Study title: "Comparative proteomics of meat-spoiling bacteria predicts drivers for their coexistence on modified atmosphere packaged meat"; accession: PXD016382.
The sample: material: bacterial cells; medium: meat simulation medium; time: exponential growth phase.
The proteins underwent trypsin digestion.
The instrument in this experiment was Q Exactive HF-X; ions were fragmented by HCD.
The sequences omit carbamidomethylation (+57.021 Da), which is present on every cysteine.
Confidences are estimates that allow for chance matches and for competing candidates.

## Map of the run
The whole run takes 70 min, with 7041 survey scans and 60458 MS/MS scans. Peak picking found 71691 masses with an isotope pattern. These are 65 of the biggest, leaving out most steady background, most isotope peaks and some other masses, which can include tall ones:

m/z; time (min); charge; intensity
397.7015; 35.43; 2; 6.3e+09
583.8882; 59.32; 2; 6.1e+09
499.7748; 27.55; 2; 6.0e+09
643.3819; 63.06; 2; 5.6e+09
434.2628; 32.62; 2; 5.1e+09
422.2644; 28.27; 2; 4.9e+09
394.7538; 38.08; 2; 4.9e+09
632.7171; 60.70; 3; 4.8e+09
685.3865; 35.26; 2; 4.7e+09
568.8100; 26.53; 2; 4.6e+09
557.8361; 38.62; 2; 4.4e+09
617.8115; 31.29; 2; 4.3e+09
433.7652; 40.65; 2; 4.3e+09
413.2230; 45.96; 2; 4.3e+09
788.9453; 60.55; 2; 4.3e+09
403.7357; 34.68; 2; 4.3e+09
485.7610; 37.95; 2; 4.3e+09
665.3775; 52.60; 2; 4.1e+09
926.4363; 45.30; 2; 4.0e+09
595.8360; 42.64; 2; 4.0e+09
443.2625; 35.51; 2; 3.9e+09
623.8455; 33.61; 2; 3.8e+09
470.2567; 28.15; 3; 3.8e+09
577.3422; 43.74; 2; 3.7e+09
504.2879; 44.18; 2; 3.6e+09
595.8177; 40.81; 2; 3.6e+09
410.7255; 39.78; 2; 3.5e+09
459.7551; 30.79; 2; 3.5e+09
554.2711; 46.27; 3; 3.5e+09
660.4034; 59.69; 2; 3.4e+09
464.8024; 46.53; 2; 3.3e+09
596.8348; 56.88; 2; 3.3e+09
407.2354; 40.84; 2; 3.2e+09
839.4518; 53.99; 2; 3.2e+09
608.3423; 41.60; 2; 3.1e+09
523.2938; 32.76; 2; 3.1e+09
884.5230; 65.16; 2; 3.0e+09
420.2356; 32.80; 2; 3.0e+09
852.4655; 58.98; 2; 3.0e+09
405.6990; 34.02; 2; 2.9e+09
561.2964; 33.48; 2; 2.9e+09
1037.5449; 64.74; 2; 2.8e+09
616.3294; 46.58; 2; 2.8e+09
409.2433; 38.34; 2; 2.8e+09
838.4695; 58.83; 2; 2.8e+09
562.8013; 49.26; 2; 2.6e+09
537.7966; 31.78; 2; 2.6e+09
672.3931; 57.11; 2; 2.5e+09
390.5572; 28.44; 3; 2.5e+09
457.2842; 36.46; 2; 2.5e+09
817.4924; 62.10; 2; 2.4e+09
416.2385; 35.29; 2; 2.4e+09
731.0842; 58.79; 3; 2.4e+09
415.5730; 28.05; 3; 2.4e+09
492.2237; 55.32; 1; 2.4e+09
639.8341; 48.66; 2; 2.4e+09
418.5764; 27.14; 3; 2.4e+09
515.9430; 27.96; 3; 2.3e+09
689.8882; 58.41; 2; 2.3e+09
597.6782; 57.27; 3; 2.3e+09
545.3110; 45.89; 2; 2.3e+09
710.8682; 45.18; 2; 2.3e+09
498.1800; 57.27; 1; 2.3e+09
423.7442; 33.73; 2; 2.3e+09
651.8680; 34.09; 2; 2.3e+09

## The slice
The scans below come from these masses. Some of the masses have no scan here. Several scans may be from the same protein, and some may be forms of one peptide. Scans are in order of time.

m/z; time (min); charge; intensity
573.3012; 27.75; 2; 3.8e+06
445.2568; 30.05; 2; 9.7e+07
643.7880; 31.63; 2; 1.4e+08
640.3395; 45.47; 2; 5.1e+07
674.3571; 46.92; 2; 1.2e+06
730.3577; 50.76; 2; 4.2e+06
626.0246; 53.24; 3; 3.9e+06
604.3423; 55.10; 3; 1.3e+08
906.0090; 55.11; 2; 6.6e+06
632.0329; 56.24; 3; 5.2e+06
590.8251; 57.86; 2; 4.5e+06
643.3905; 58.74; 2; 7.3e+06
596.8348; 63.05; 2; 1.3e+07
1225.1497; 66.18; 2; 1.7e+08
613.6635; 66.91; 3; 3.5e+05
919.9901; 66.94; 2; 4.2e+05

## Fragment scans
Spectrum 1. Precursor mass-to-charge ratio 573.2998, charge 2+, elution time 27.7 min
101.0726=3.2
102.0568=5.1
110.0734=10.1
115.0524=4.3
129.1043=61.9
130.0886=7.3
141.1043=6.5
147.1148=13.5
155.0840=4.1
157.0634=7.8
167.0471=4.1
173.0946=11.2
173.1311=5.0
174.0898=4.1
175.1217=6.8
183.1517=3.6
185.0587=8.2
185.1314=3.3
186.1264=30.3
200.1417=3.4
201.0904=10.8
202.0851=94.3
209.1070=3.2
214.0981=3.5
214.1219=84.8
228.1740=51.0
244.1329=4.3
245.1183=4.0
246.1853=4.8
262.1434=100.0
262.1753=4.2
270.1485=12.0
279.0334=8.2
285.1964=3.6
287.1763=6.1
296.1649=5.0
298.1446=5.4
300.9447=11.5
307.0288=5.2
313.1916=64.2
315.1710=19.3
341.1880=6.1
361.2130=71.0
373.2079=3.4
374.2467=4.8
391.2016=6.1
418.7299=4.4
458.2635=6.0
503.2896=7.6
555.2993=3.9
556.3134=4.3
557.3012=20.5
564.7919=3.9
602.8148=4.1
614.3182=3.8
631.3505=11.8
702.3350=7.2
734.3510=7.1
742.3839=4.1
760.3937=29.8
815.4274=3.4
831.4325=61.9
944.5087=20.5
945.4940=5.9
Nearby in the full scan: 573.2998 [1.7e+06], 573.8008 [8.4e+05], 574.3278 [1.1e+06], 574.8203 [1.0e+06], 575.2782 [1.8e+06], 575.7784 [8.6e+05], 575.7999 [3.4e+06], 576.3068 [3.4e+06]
Matched peaks: 101.07 -> Imm-Q, 102.06 -> Imm-E, 129.10 -> y1-18, 130.09 -> y1-17, 147.11 -> y1, 174.09 -> a2, 185.06 -> b2-17, 202.09 -> b2, 228.17 -> y2-18, 246.19 -> y2, 287.18 -> a3, 298.14 -> b3-17, 315.17 -> b3, 374.25 -> y3, 503.29 -> y4, 564.79 -> parent-17^2, 614.32 -> y5-17, 631.35 -> y5, 742.38 -> y6-18, 760.39 -> y6, 831.43 -> y7
Interpretation: SNIAEQEQVK
ID confidence: 99%

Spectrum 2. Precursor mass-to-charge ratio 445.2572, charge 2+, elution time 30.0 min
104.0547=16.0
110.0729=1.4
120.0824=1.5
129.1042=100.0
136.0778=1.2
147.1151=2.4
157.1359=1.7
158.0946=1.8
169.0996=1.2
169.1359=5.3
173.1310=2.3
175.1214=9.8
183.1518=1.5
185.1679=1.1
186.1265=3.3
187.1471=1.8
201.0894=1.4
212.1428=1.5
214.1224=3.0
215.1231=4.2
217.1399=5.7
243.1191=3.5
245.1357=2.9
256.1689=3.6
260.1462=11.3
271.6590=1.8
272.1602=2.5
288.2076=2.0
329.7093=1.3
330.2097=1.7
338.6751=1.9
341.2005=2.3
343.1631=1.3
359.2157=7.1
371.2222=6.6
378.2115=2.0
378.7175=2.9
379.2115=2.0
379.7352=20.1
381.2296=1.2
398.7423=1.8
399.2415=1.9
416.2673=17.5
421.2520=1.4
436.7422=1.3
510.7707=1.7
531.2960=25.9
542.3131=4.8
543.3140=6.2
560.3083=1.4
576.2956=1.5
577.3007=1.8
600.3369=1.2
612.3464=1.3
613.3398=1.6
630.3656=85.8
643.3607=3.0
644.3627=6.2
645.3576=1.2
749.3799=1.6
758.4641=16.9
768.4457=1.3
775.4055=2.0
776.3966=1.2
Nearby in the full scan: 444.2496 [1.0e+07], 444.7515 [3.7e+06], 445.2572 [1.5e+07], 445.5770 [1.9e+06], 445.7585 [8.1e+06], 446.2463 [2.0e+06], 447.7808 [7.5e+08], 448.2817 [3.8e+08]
Matched peaks: 104.05 -> Imm-M, 158.09 -> y1-17, 175.12 -> y1, 243.12 -> b2-17, 260.15 -> b2, 288.21 -> y2, 343.16 -> int. VDQ, 359.22 -> b3, 371.22 -> y6-17^2, 379.74 -> y6^2, 399.24 -> y3-17, 416.27 -> y3, 436.74 -> parent-17^2, 531.30 -> y4, 613.34 -> y5-17, 630.37 -> y5, 758.46 -> y6
Interpretation: MKVDQLR
ID confidence: 99%

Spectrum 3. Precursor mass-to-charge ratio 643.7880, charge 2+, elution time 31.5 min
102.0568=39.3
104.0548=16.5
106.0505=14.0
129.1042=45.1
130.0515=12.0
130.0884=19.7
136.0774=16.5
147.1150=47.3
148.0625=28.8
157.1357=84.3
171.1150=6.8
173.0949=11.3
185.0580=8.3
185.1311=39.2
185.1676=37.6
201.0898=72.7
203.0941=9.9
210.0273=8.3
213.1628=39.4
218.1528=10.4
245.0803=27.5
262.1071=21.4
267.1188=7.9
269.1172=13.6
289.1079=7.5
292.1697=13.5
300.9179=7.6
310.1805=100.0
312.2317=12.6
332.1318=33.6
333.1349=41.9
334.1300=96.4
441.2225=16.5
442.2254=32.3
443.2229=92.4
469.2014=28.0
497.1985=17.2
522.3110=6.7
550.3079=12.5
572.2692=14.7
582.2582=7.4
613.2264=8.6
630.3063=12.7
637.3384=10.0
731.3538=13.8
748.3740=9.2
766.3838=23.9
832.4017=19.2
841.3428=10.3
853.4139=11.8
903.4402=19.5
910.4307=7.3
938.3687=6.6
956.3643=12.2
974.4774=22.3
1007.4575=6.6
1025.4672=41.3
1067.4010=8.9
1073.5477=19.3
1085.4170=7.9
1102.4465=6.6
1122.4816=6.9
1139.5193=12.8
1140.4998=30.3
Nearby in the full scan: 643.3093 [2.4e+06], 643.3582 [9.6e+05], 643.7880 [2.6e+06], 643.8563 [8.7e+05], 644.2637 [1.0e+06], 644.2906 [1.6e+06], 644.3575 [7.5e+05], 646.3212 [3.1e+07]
Matched peaks: 102.06 -> Imm-E, 130.05 -> y1-18, 148.06 -> y1, 157.14 -> a2, 185.13 -> b2, 245.08 -> y2-17, 262.11 -> y2, 522.31 -> a5, 550.31 -> b5, 637.34 -> b6, 748.37 -> b7-18, 766.38 -> b7, 853.41 -> b8, 910.43 -> b9, 1007.46 -> b10-18, 1025.47 -> b10, 1085.42 -> y10-17, 1102.45 -> y10, 1122.48 -> b11-17, 1139.52 -> b11
Interpretation: ALLDHSESGDNE
ID confidence: 99%

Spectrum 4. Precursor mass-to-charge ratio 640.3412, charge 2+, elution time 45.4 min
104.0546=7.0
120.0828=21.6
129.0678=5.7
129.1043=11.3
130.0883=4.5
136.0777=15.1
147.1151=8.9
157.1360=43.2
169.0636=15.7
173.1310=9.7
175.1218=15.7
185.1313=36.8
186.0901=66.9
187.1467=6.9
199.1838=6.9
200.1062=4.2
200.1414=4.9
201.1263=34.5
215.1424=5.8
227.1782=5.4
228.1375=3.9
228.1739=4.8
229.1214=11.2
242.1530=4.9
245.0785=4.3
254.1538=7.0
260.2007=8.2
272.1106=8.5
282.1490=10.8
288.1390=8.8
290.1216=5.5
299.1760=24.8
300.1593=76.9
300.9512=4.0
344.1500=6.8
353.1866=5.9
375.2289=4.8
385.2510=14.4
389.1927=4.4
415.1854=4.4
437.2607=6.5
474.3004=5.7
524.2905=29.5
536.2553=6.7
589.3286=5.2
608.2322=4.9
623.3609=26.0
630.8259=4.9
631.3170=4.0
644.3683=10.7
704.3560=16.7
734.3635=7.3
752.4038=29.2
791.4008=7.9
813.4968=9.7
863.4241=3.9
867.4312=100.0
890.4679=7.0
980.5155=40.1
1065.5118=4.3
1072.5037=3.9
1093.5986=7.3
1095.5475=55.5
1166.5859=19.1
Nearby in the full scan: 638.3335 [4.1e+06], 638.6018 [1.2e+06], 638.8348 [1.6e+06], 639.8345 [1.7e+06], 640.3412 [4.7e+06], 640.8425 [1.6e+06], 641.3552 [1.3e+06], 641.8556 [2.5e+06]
Matched peaks: 136.08 -> Imm-Y, 157.14 -> a2, 175.12 -> y1, 185.13 -> b2, 201.13 -> int. DI-28, 229.12 -> int. DI, 245.08 -> int. DE, 282.15 -> b3-18, 300.16 -> b3, 344.15 -> int. DID, 415.19 -> int. ADID, 437.26 -> y3, 524.29 -> y4, 623.36 -> y5, 752.40 -> y6, 867.43 -> y7, 980.52 -> y8, 1095.55 -> y9, 1166.59 -> y10
Interpretation: LADIDEVSYVR
ID confidence: 99%

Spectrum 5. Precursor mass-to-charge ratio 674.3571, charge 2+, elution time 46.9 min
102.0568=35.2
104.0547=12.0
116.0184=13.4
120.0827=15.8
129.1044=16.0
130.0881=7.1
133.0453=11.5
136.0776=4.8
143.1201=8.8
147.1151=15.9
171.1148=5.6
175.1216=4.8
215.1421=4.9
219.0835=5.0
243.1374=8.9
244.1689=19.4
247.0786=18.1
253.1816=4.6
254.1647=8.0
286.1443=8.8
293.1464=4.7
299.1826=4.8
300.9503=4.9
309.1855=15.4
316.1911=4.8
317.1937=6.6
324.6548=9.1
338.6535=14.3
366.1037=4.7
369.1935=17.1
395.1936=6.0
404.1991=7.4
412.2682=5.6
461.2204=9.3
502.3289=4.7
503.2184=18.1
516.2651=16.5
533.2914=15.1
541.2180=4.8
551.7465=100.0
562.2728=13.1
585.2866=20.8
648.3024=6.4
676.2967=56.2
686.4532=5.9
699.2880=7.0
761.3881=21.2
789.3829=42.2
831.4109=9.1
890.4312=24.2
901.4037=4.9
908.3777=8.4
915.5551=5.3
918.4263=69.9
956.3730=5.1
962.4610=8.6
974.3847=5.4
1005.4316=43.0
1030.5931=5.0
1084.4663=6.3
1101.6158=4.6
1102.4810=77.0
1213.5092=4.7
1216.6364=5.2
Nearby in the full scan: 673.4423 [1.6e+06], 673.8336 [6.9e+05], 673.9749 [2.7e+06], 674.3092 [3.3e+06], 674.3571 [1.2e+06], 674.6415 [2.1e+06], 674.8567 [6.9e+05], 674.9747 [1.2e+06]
Matched peaks: 102.06 -> Imm-E, 104.05 -> Imm-M, 129.10 -> y1-18, 130.09 -> y1-17, 147.12 -> y1, 219.08 -> a2, 247.08 -> b2, 502.33 -> y4, 686.45 -> y6, 915.56 -> y8, 1030.59 -> y9, 1101.62 -> y10, 1216.64 -> y11
Interpretation: MDADTQALLIEK
ID confidence: 90%

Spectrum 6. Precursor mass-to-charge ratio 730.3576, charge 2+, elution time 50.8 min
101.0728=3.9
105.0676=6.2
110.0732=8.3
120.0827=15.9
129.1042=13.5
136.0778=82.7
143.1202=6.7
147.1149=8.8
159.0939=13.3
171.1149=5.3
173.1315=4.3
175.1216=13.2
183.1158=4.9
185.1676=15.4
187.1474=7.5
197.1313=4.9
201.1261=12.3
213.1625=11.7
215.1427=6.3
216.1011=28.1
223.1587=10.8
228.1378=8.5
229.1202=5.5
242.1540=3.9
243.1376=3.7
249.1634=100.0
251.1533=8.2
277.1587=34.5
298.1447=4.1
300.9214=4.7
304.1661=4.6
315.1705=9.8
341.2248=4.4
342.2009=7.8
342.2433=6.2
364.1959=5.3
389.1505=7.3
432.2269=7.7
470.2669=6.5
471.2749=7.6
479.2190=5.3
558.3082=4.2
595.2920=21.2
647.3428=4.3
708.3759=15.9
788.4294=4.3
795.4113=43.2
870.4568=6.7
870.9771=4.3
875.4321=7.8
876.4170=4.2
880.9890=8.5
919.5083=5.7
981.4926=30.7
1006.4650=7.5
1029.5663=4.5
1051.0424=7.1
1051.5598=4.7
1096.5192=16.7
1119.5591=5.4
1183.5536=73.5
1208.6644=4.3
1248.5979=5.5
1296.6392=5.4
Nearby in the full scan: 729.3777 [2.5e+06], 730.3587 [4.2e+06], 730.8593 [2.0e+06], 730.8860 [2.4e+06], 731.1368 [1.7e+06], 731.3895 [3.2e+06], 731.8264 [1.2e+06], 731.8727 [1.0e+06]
Matched peaks: 101.07 -> Imm-Q, 136.08 -> Imm-Y, 159.09 -> Imm-W, 173.13 -> int. LS-28, 175.12 -> y1, 183.12 -> int. LS-18, 201.13 -> int. LS, 249.16 -> a2, 277.16 -> b2, 304.17 -> y2, 364.20 -> b3, 389.15 -> int. SDW, 432.23 -> y3, 479.22 -> b4, 595.29 -> y4, 708.38 -> y5, 795.41 -> y6, 981.49 -> y7, 1096.52 -> y8, 1183.55 -> y9, 1296.64 -> y10
Interpretation: YLSDWSLYQER
ID confidence: 99%

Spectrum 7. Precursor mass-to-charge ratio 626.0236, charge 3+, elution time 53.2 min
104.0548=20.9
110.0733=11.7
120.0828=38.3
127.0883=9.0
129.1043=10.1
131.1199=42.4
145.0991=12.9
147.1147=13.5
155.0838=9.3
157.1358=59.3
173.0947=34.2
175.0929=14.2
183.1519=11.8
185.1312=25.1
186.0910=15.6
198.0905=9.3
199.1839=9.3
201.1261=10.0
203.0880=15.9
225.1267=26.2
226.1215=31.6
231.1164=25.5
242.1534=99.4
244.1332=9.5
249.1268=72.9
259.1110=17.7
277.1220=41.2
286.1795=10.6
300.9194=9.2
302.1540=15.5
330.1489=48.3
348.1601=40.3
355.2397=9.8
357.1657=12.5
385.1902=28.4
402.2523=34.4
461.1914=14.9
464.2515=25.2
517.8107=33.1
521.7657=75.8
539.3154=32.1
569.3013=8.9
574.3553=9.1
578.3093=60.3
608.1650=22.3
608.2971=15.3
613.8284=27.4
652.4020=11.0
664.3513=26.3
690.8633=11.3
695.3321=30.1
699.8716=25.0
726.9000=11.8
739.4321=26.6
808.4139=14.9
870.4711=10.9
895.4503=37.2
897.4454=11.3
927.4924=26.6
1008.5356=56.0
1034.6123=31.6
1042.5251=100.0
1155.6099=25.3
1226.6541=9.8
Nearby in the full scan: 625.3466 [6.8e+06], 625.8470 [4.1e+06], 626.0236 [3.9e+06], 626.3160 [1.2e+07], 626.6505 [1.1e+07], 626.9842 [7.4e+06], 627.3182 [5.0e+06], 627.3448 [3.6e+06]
Matched peaks: 110.07 -> Imm-H, 147.11 -> y1, 198.09 -> b3-18, 517.81 -> y9^2, 574.36 -> y10^2, 1034.61 -> y9
Interpretation: GSANNTALIPAHILEQVK
ID confidence: 60%

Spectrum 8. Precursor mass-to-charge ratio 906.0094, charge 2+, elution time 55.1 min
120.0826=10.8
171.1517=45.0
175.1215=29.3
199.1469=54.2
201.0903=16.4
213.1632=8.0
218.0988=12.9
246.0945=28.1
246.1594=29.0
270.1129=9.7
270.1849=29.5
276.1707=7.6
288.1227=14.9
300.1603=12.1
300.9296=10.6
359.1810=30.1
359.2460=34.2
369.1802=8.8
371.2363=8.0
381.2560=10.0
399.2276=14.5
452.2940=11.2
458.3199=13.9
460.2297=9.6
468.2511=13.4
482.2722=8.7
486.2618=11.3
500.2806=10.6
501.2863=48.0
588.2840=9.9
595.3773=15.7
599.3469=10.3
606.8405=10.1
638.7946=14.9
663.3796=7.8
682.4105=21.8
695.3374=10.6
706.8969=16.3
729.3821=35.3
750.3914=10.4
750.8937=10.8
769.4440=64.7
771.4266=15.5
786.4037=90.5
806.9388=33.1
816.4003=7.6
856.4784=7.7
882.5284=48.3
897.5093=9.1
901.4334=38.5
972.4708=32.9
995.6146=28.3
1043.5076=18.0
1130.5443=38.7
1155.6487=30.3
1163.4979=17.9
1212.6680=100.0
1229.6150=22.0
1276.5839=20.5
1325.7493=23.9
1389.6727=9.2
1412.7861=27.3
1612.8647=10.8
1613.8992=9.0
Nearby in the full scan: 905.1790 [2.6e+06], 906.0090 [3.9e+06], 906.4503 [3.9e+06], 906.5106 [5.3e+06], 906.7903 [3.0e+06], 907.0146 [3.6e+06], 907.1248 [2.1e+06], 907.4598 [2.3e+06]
Matched peaks: 171.15 -> a2, 175.12 -> y1, 199.15 -> b2, 201.09 -> int. AE, 213.16 -> int. VI, 246.16 -> y2, 270.11 -> int. AES-18, 270.18 -> b3, 288.12 -> int. AES, 300.16 -> int. VAE, 359.25 -> y3, 371.24 -> a4, 399.23 -> b4, 458.32 -> y4, 468.25 -> b5-18, 486.26 -> b5, 595.38 -> y5, 599.35 -> b6, 606.84 -> y11^2, 663.38 -> y12^2, 682.41 -> y6, 706.90 -> y13^2, 769.44 -> y7, 771.43 -> y14^2, 806.94 -> y15^2, 816.40 -> b8, 856.48 -> y16^2, 882.53 -> y8, 995.61 -> y9, 1155.65 -> y10, 1212.67 -> y11, 1325.75 -> y12, 1412.79 -> y13, 1612.86 -> y15
Interpretation: VVAESLGCLLSSHVIAR
ID confidence: 99%
Probable second peptide in the scan: NMITGAAQM[+15.9949]DGGILVVSAADGPMPQTR (3+, m/z 906.45): 246.09 -> b2, 276.17 -> y2, 359.18 -> b3, 460.23 -> b4, 501.29 -> y4, 729.38 -> y6, 786.40 -> y7, 901.43 -> y8, 972.47 -> y9, 1043.51 -> y10, 1130.54 -> y11, 1163.50 -> b12, 1229.62 -> y12, 1276.58 -> b13, 1389.67 -> b14

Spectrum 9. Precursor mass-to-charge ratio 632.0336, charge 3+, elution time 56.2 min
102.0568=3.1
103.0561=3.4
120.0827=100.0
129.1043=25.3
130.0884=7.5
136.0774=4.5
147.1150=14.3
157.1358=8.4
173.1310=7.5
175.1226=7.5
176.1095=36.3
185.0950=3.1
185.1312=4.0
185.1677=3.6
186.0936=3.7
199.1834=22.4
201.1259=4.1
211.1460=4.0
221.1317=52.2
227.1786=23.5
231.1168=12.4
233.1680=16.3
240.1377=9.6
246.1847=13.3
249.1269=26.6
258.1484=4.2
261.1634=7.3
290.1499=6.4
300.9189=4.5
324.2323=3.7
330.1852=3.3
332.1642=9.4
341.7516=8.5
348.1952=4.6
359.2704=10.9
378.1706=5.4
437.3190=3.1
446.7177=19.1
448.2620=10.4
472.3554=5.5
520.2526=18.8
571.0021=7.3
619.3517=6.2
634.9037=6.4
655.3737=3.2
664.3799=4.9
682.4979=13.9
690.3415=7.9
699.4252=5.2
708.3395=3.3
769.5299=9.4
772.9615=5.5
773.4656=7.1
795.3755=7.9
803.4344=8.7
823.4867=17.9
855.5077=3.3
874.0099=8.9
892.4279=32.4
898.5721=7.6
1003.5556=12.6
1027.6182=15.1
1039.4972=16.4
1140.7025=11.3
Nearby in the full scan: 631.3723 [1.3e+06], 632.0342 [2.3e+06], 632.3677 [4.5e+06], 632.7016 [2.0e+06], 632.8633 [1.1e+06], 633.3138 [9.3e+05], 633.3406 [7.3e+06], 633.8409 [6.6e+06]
Matched peaks: 102.06 -> Imm-E, 120.08 -> Imm-F, 129.10 -> y1-18, 130.09 -> y1-17, 147.12 -> y1, 185.10 -> int. SP, 199.18 -> int. LI-28, 211.15 -> int. PL, 221.13 -> a2, 227.18 -> int. LI, 231.12 -> b2-18, 240.14 -> int. EK-18, 246.18 -> y2, 249.13 -> b2, 258.15 -> int. EK, 324.23 -> int. PLI, 332.16 -> b3-18, 341.75 -> y6^2, 359.27 -> y3, 378.17 -> int. TFE, 437.32 -> int. PLII, 472.36 -> y4, 634.90 -> y11^2, 682.50 -> y6, 699.43 -> y12^2, 769.53 -> y7, 772.96 -> y13^2, 773.47 -> y13^2 iso1, 823.49 -> y14^2, 874.01 -> y15^2, 898.57 -> y8, 1027.62 -> y9, 1140.70 -> y10
Interpretation: FTTFEKIEESPLIIVK
ID confidence: 99%

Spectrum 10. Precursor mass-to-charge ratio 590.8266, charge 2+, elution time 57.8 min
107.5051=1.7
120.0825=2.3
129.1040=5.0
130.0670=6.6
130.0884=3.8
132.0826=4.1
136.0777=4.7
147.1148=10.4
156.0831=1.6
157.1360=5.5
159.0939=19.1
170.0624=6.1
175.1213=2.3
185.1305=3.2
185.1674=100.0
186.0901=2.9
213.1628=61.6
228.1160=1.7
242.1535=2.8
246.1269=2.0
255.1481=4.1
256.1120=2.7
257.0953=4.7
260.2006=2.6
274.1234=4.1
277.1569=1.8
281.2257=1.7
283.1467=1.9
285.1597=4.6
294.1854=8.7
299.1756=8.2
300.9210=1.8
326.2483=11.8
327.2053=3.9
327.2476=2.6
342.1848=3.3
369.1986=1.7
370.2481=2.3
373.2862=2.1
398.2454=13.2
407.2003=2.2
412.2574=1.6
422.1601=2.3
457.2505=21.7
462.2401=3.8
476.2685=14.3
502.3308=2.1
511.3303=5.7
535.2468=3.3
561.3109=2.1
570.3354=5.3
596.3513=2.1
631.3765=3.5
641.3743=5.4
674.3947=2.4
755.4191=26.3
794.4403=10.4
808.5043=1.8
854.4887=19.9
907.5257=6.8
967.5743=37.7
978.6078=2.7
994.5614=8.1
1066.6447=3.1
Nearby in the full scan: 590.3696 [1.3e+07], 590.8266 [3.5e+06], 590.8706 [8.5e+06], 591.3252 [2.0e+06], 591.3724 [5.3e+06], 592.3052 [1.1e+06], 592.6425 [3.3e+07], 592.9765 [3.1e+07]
Matched peaks: 129.10 -> y1-18, 130.09 -> y1-17, 136.08 -> Imm-Y, 147.11 -> y1, 159.09 -> Imm-W, 246.13 -> a2, 256.11 -> b2-18, 260.20 -> y2, 274.12 -> b2, 369.20 -> b3-18, 373.29 -> y3, 502.33 -> y4, 631.38 -> y5, 794.44 -> y6, 907.53 -> y7, 994.56 -> y8
Interpretation: WSIYEELIK
ID confidence: 99%

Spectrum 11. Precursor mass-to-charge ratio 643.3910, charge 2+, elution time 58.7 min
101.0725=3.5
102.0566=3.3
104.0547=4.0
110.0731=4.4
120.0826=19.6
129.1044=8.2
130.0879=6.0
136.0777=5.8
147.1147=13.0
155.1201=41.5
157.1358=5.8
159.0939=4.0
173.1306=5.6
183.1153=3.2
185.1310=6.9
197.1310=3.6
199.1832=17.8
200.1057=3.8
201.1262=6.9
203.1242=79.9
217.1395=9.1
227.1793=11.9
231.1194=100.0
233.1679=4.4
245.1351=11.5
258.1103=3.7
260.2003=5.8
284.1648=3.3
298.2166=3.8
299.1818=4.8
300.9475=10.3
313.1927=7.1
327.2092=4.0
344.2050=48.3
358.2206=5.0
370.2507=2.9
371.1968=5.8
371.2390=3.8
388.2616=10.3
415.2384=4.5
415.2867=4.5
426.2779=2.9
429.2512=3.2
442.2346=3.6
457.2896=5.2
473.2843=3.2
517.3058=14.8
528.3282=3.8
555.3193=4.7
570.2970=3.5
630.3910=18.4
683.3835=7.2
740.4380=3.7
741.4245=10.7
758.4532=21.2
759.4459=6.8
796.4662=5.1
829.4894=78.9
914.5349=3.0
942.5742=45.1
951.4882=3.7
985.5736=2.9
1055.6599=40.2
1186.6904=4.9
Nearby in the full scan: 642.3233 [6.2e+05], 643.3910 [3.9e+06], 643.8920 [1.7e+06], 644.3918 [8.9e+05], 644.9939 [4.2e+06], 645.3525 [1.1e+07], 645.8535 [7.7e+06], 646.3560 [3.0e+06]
Matched peaks: 101.07 -> Imm-Q, 102.06 -> Imm-E, 104.05 -> Imm-M, 129.10 -> y1-18, 130.09 -> y1-17, 147.11 -> y1, 157.14 -> int. LA-28, 185.13 -> int. LA, 199.18 -> int. LL-28, 200.11 -> int. AQ, 203.12 -> a2, 217.14 -> int. ML-28, 227.18 -> int. LL, 231.12 -> b2, 245.14 -> int. ML, 258.11 -> int. EQ, 260.20 -> y2, 298.22 -> int. LLA, 313.19 -> int. LAQ, 344.21 -> b3, 358.22 -> int. MLL, 370.25 -> y3-18, 371.20 -> int. QLE, 388.26 -> y3, 426.28 -> int. LLAQ, 442.23 -> int. AQLE, 457.29 -> b4, 517.31 -> y4, 528.33 -> b5, 630.39 -> y5, 740.44 -> y6-18, 741.42 -> y6-17, 758.45 -> y6, 829.49 -> y7, 942.57 -> y8, 1055.66 -> y9
Interpretation: VMLLAQLEQIK
ID confidence: 99%

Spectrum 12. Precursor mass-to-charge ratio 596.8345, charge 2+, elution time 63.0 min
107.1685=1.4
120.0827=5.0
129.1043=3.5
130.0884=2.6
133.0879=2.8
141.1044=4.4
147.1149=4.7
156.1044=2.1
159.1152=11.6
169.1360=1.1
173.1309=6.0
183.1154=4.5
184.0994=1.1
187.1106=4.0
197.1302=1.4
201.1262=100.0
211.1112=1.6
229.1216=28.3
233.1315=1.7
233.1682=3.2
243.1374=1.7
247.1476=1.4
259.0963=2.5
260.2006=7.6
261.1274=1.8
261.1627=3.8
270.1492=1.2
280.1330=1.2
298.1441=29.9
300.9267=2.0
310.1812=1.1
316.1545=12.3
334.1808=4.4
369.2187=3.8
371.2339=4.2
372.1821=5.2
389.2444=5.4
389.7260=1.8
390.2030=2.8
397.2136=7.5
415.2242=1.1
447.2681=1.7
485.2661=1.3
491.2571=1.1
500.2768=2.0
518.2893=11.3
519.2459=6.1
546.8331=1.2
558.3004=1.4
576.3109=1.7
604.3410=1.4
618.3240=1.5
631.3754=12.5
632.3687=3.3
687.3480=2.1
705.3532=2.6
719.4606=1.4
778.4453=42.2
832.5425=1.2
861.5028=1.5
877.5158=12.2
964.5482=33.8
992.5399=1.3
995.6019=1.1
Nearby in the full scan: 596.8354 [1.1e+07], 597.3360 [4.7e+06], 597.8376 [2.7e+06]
Matched peaks: 120.08 -> Imm-F, 129.10 -> y1-18, 130.09 -> y1-17, 147.11 -> y1, 159.12 -> int. SV-28, 187.11 -> int. SV, 201.13 -> a2, 211.11 -> b2-18, 229.12 -> b2, 233.17 -> int. FI-28, 243.14 -> int. IE, 247.15 -> int. VF, 259.10 -> int. EE, 260.20 -> y2, 261.16 -> int. FI, 298.14 -> b3-18, 316.15 -> b3, 334.18 -> int. SVF, 371.23 -> y3-18, 372.18 -> int. IEE, 389.24 -> y3, 389.73 -> y6^2, 397.21 -> b4-18, 415.22 -> b4, 447.27 -> int. LSVF, 485.27 -> int. IEEL, 500.28 -> y4-18, 518.29 -> y4, 631.38 -> y5, 778.45 -> y6, 877.52 -> y7, 964.55 -> y8
Interpretation: DLSVFIEELK
ID confidence: 99%

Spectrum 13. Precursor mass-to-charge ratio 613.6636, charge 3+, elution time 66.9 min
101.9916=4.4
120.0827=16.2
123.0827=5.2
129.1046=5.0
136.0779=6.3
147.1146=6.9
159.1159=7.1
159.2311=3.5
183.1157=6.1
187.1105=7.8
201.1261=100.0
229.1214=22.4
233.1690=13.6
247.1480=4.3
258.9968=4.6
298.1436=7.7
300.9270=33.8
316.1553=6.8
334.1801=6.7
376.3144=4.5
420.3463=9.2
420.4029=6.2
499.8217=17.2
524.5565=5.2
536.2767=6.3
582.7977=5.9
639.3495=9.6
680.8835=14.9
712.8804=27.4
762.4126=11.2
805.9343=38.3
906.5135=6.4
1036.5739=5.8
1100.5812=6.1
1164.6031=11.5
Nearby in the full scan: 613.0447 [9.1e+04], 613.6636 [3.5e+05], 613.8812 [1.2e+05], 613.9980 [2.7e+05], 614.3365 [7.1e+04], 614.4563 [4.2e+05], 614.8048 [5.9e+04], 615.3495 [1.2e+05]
Relative to scan 12, this peptide measures about 646.31 Da heavier. The peaks in common include that scan's b2, b3 and y1. Shifted by that mass, divided by the ion's charge: that scan's y2 to 906.51 (y7 here), y4 to 1164.60 (y9 here), y6^2 to 712.88 (y11^2 here).
Matched peaks: 120.08 -> Imm-F, 129.10 -> y1-18, 147.11 -> y1, 159.12 -> int. SV-28, 187.11 -> int. SV, 201.13 -> a2, 229.12 -> b2, 247.15 -> int. VF, 298.14 -> b3-18, 316.16 -> b3, 334.18 -> int. SVF, 536.28 -> y4, 582.80 -> y9^2, 639.35 -> y10^2, 680.88 -> y11-64^2, 712.88 -> y11^2, 762.41 -> y12^2, 805.93 -> y13^2, 906.51 -> y7, 1164.60 -> y9
Interpretation: DLSVFIEELKEIM[+15.9949]EK
ID confidence: 99%

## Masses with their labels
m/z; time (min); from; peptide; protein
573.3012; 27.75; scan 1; SNIAEQEQVK; YhaN AAA domain-containing protein (A0A1D2LVH4)
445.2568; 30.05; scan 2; MKVDQLR; BMC domain-containing protein (A0A1D2K2J0)
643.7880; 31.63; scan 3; ALLDHSESGDNE; BMC domain-containing protein (A0A1D2K2J0)
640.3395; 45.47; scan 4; LADIDEVSYVR; nrdR
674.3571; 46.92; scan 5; MDADTQALLIEK; BMC domain-containing protein (A0A1D2K2J0)
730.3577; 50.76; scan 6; YLSDWSLYQER; YhaN AAA domain-containing protein (A0A1D2LVH4)
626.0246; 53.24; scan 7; GSANNTALIPAHILEQVK (uncertain); YhaN AAA domain-containing protein (A0A1D2LVH4), if the peptide is right
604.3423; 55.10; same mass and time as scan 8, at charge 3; VVAESLGCLLSSHVIAR; BMC domain-containing protein (A0A1D2K2J0)
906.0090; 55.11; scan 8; VVAESLGCLLSSHVIAR; BMC domain-containing protein (A0A1D2K2J0)
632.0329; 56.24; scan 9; FTTFEKIEESPLIIVK; nrdR
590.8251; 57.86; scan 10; WSIYEELIK; YhaN AAA domain-containing protein (A0A1D2LVH4)
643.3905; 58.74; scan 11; VMLLAQLEQIK; YhaN AAA domain-containing protein (A0A1D2LVH4)
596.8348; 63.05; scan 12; DLSVFIEELK; nrdR
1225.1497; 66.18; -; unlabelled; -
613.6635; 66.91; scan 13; DLSVFIEELKEIM[+15.9949]EK; nrdR
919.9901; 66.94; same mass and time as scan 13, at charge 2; DLSVFIEELKEIM[+15.9949]EK; nrdR

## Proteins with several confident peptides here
- Scans 1, 6, 10 and 11: 4 peptides of YhaN AAA domain-containing protein (CNY62_03330, A0A1D2LVH4). These scans cover residues 245-253, 319-329, 553-562 and 695-705 of its 909 residues. Scan 7 may belong here too.
- Scans 2, 3, 5 and 8: 4 peptides of BMC domain-containing protein (BTBSAS_20040, A0A1D2K2J0). These scans cover residues 63-91, 120-126 and 153-164 of its 164 residues.
- Scans 4, 9, 12 and 13: 4 peptides of Transcriptional repressor NrdR (nrdR, A0A1D2JZX9). These scans cover residues 38-53, 116-126 and 136-150 of its 152 residues.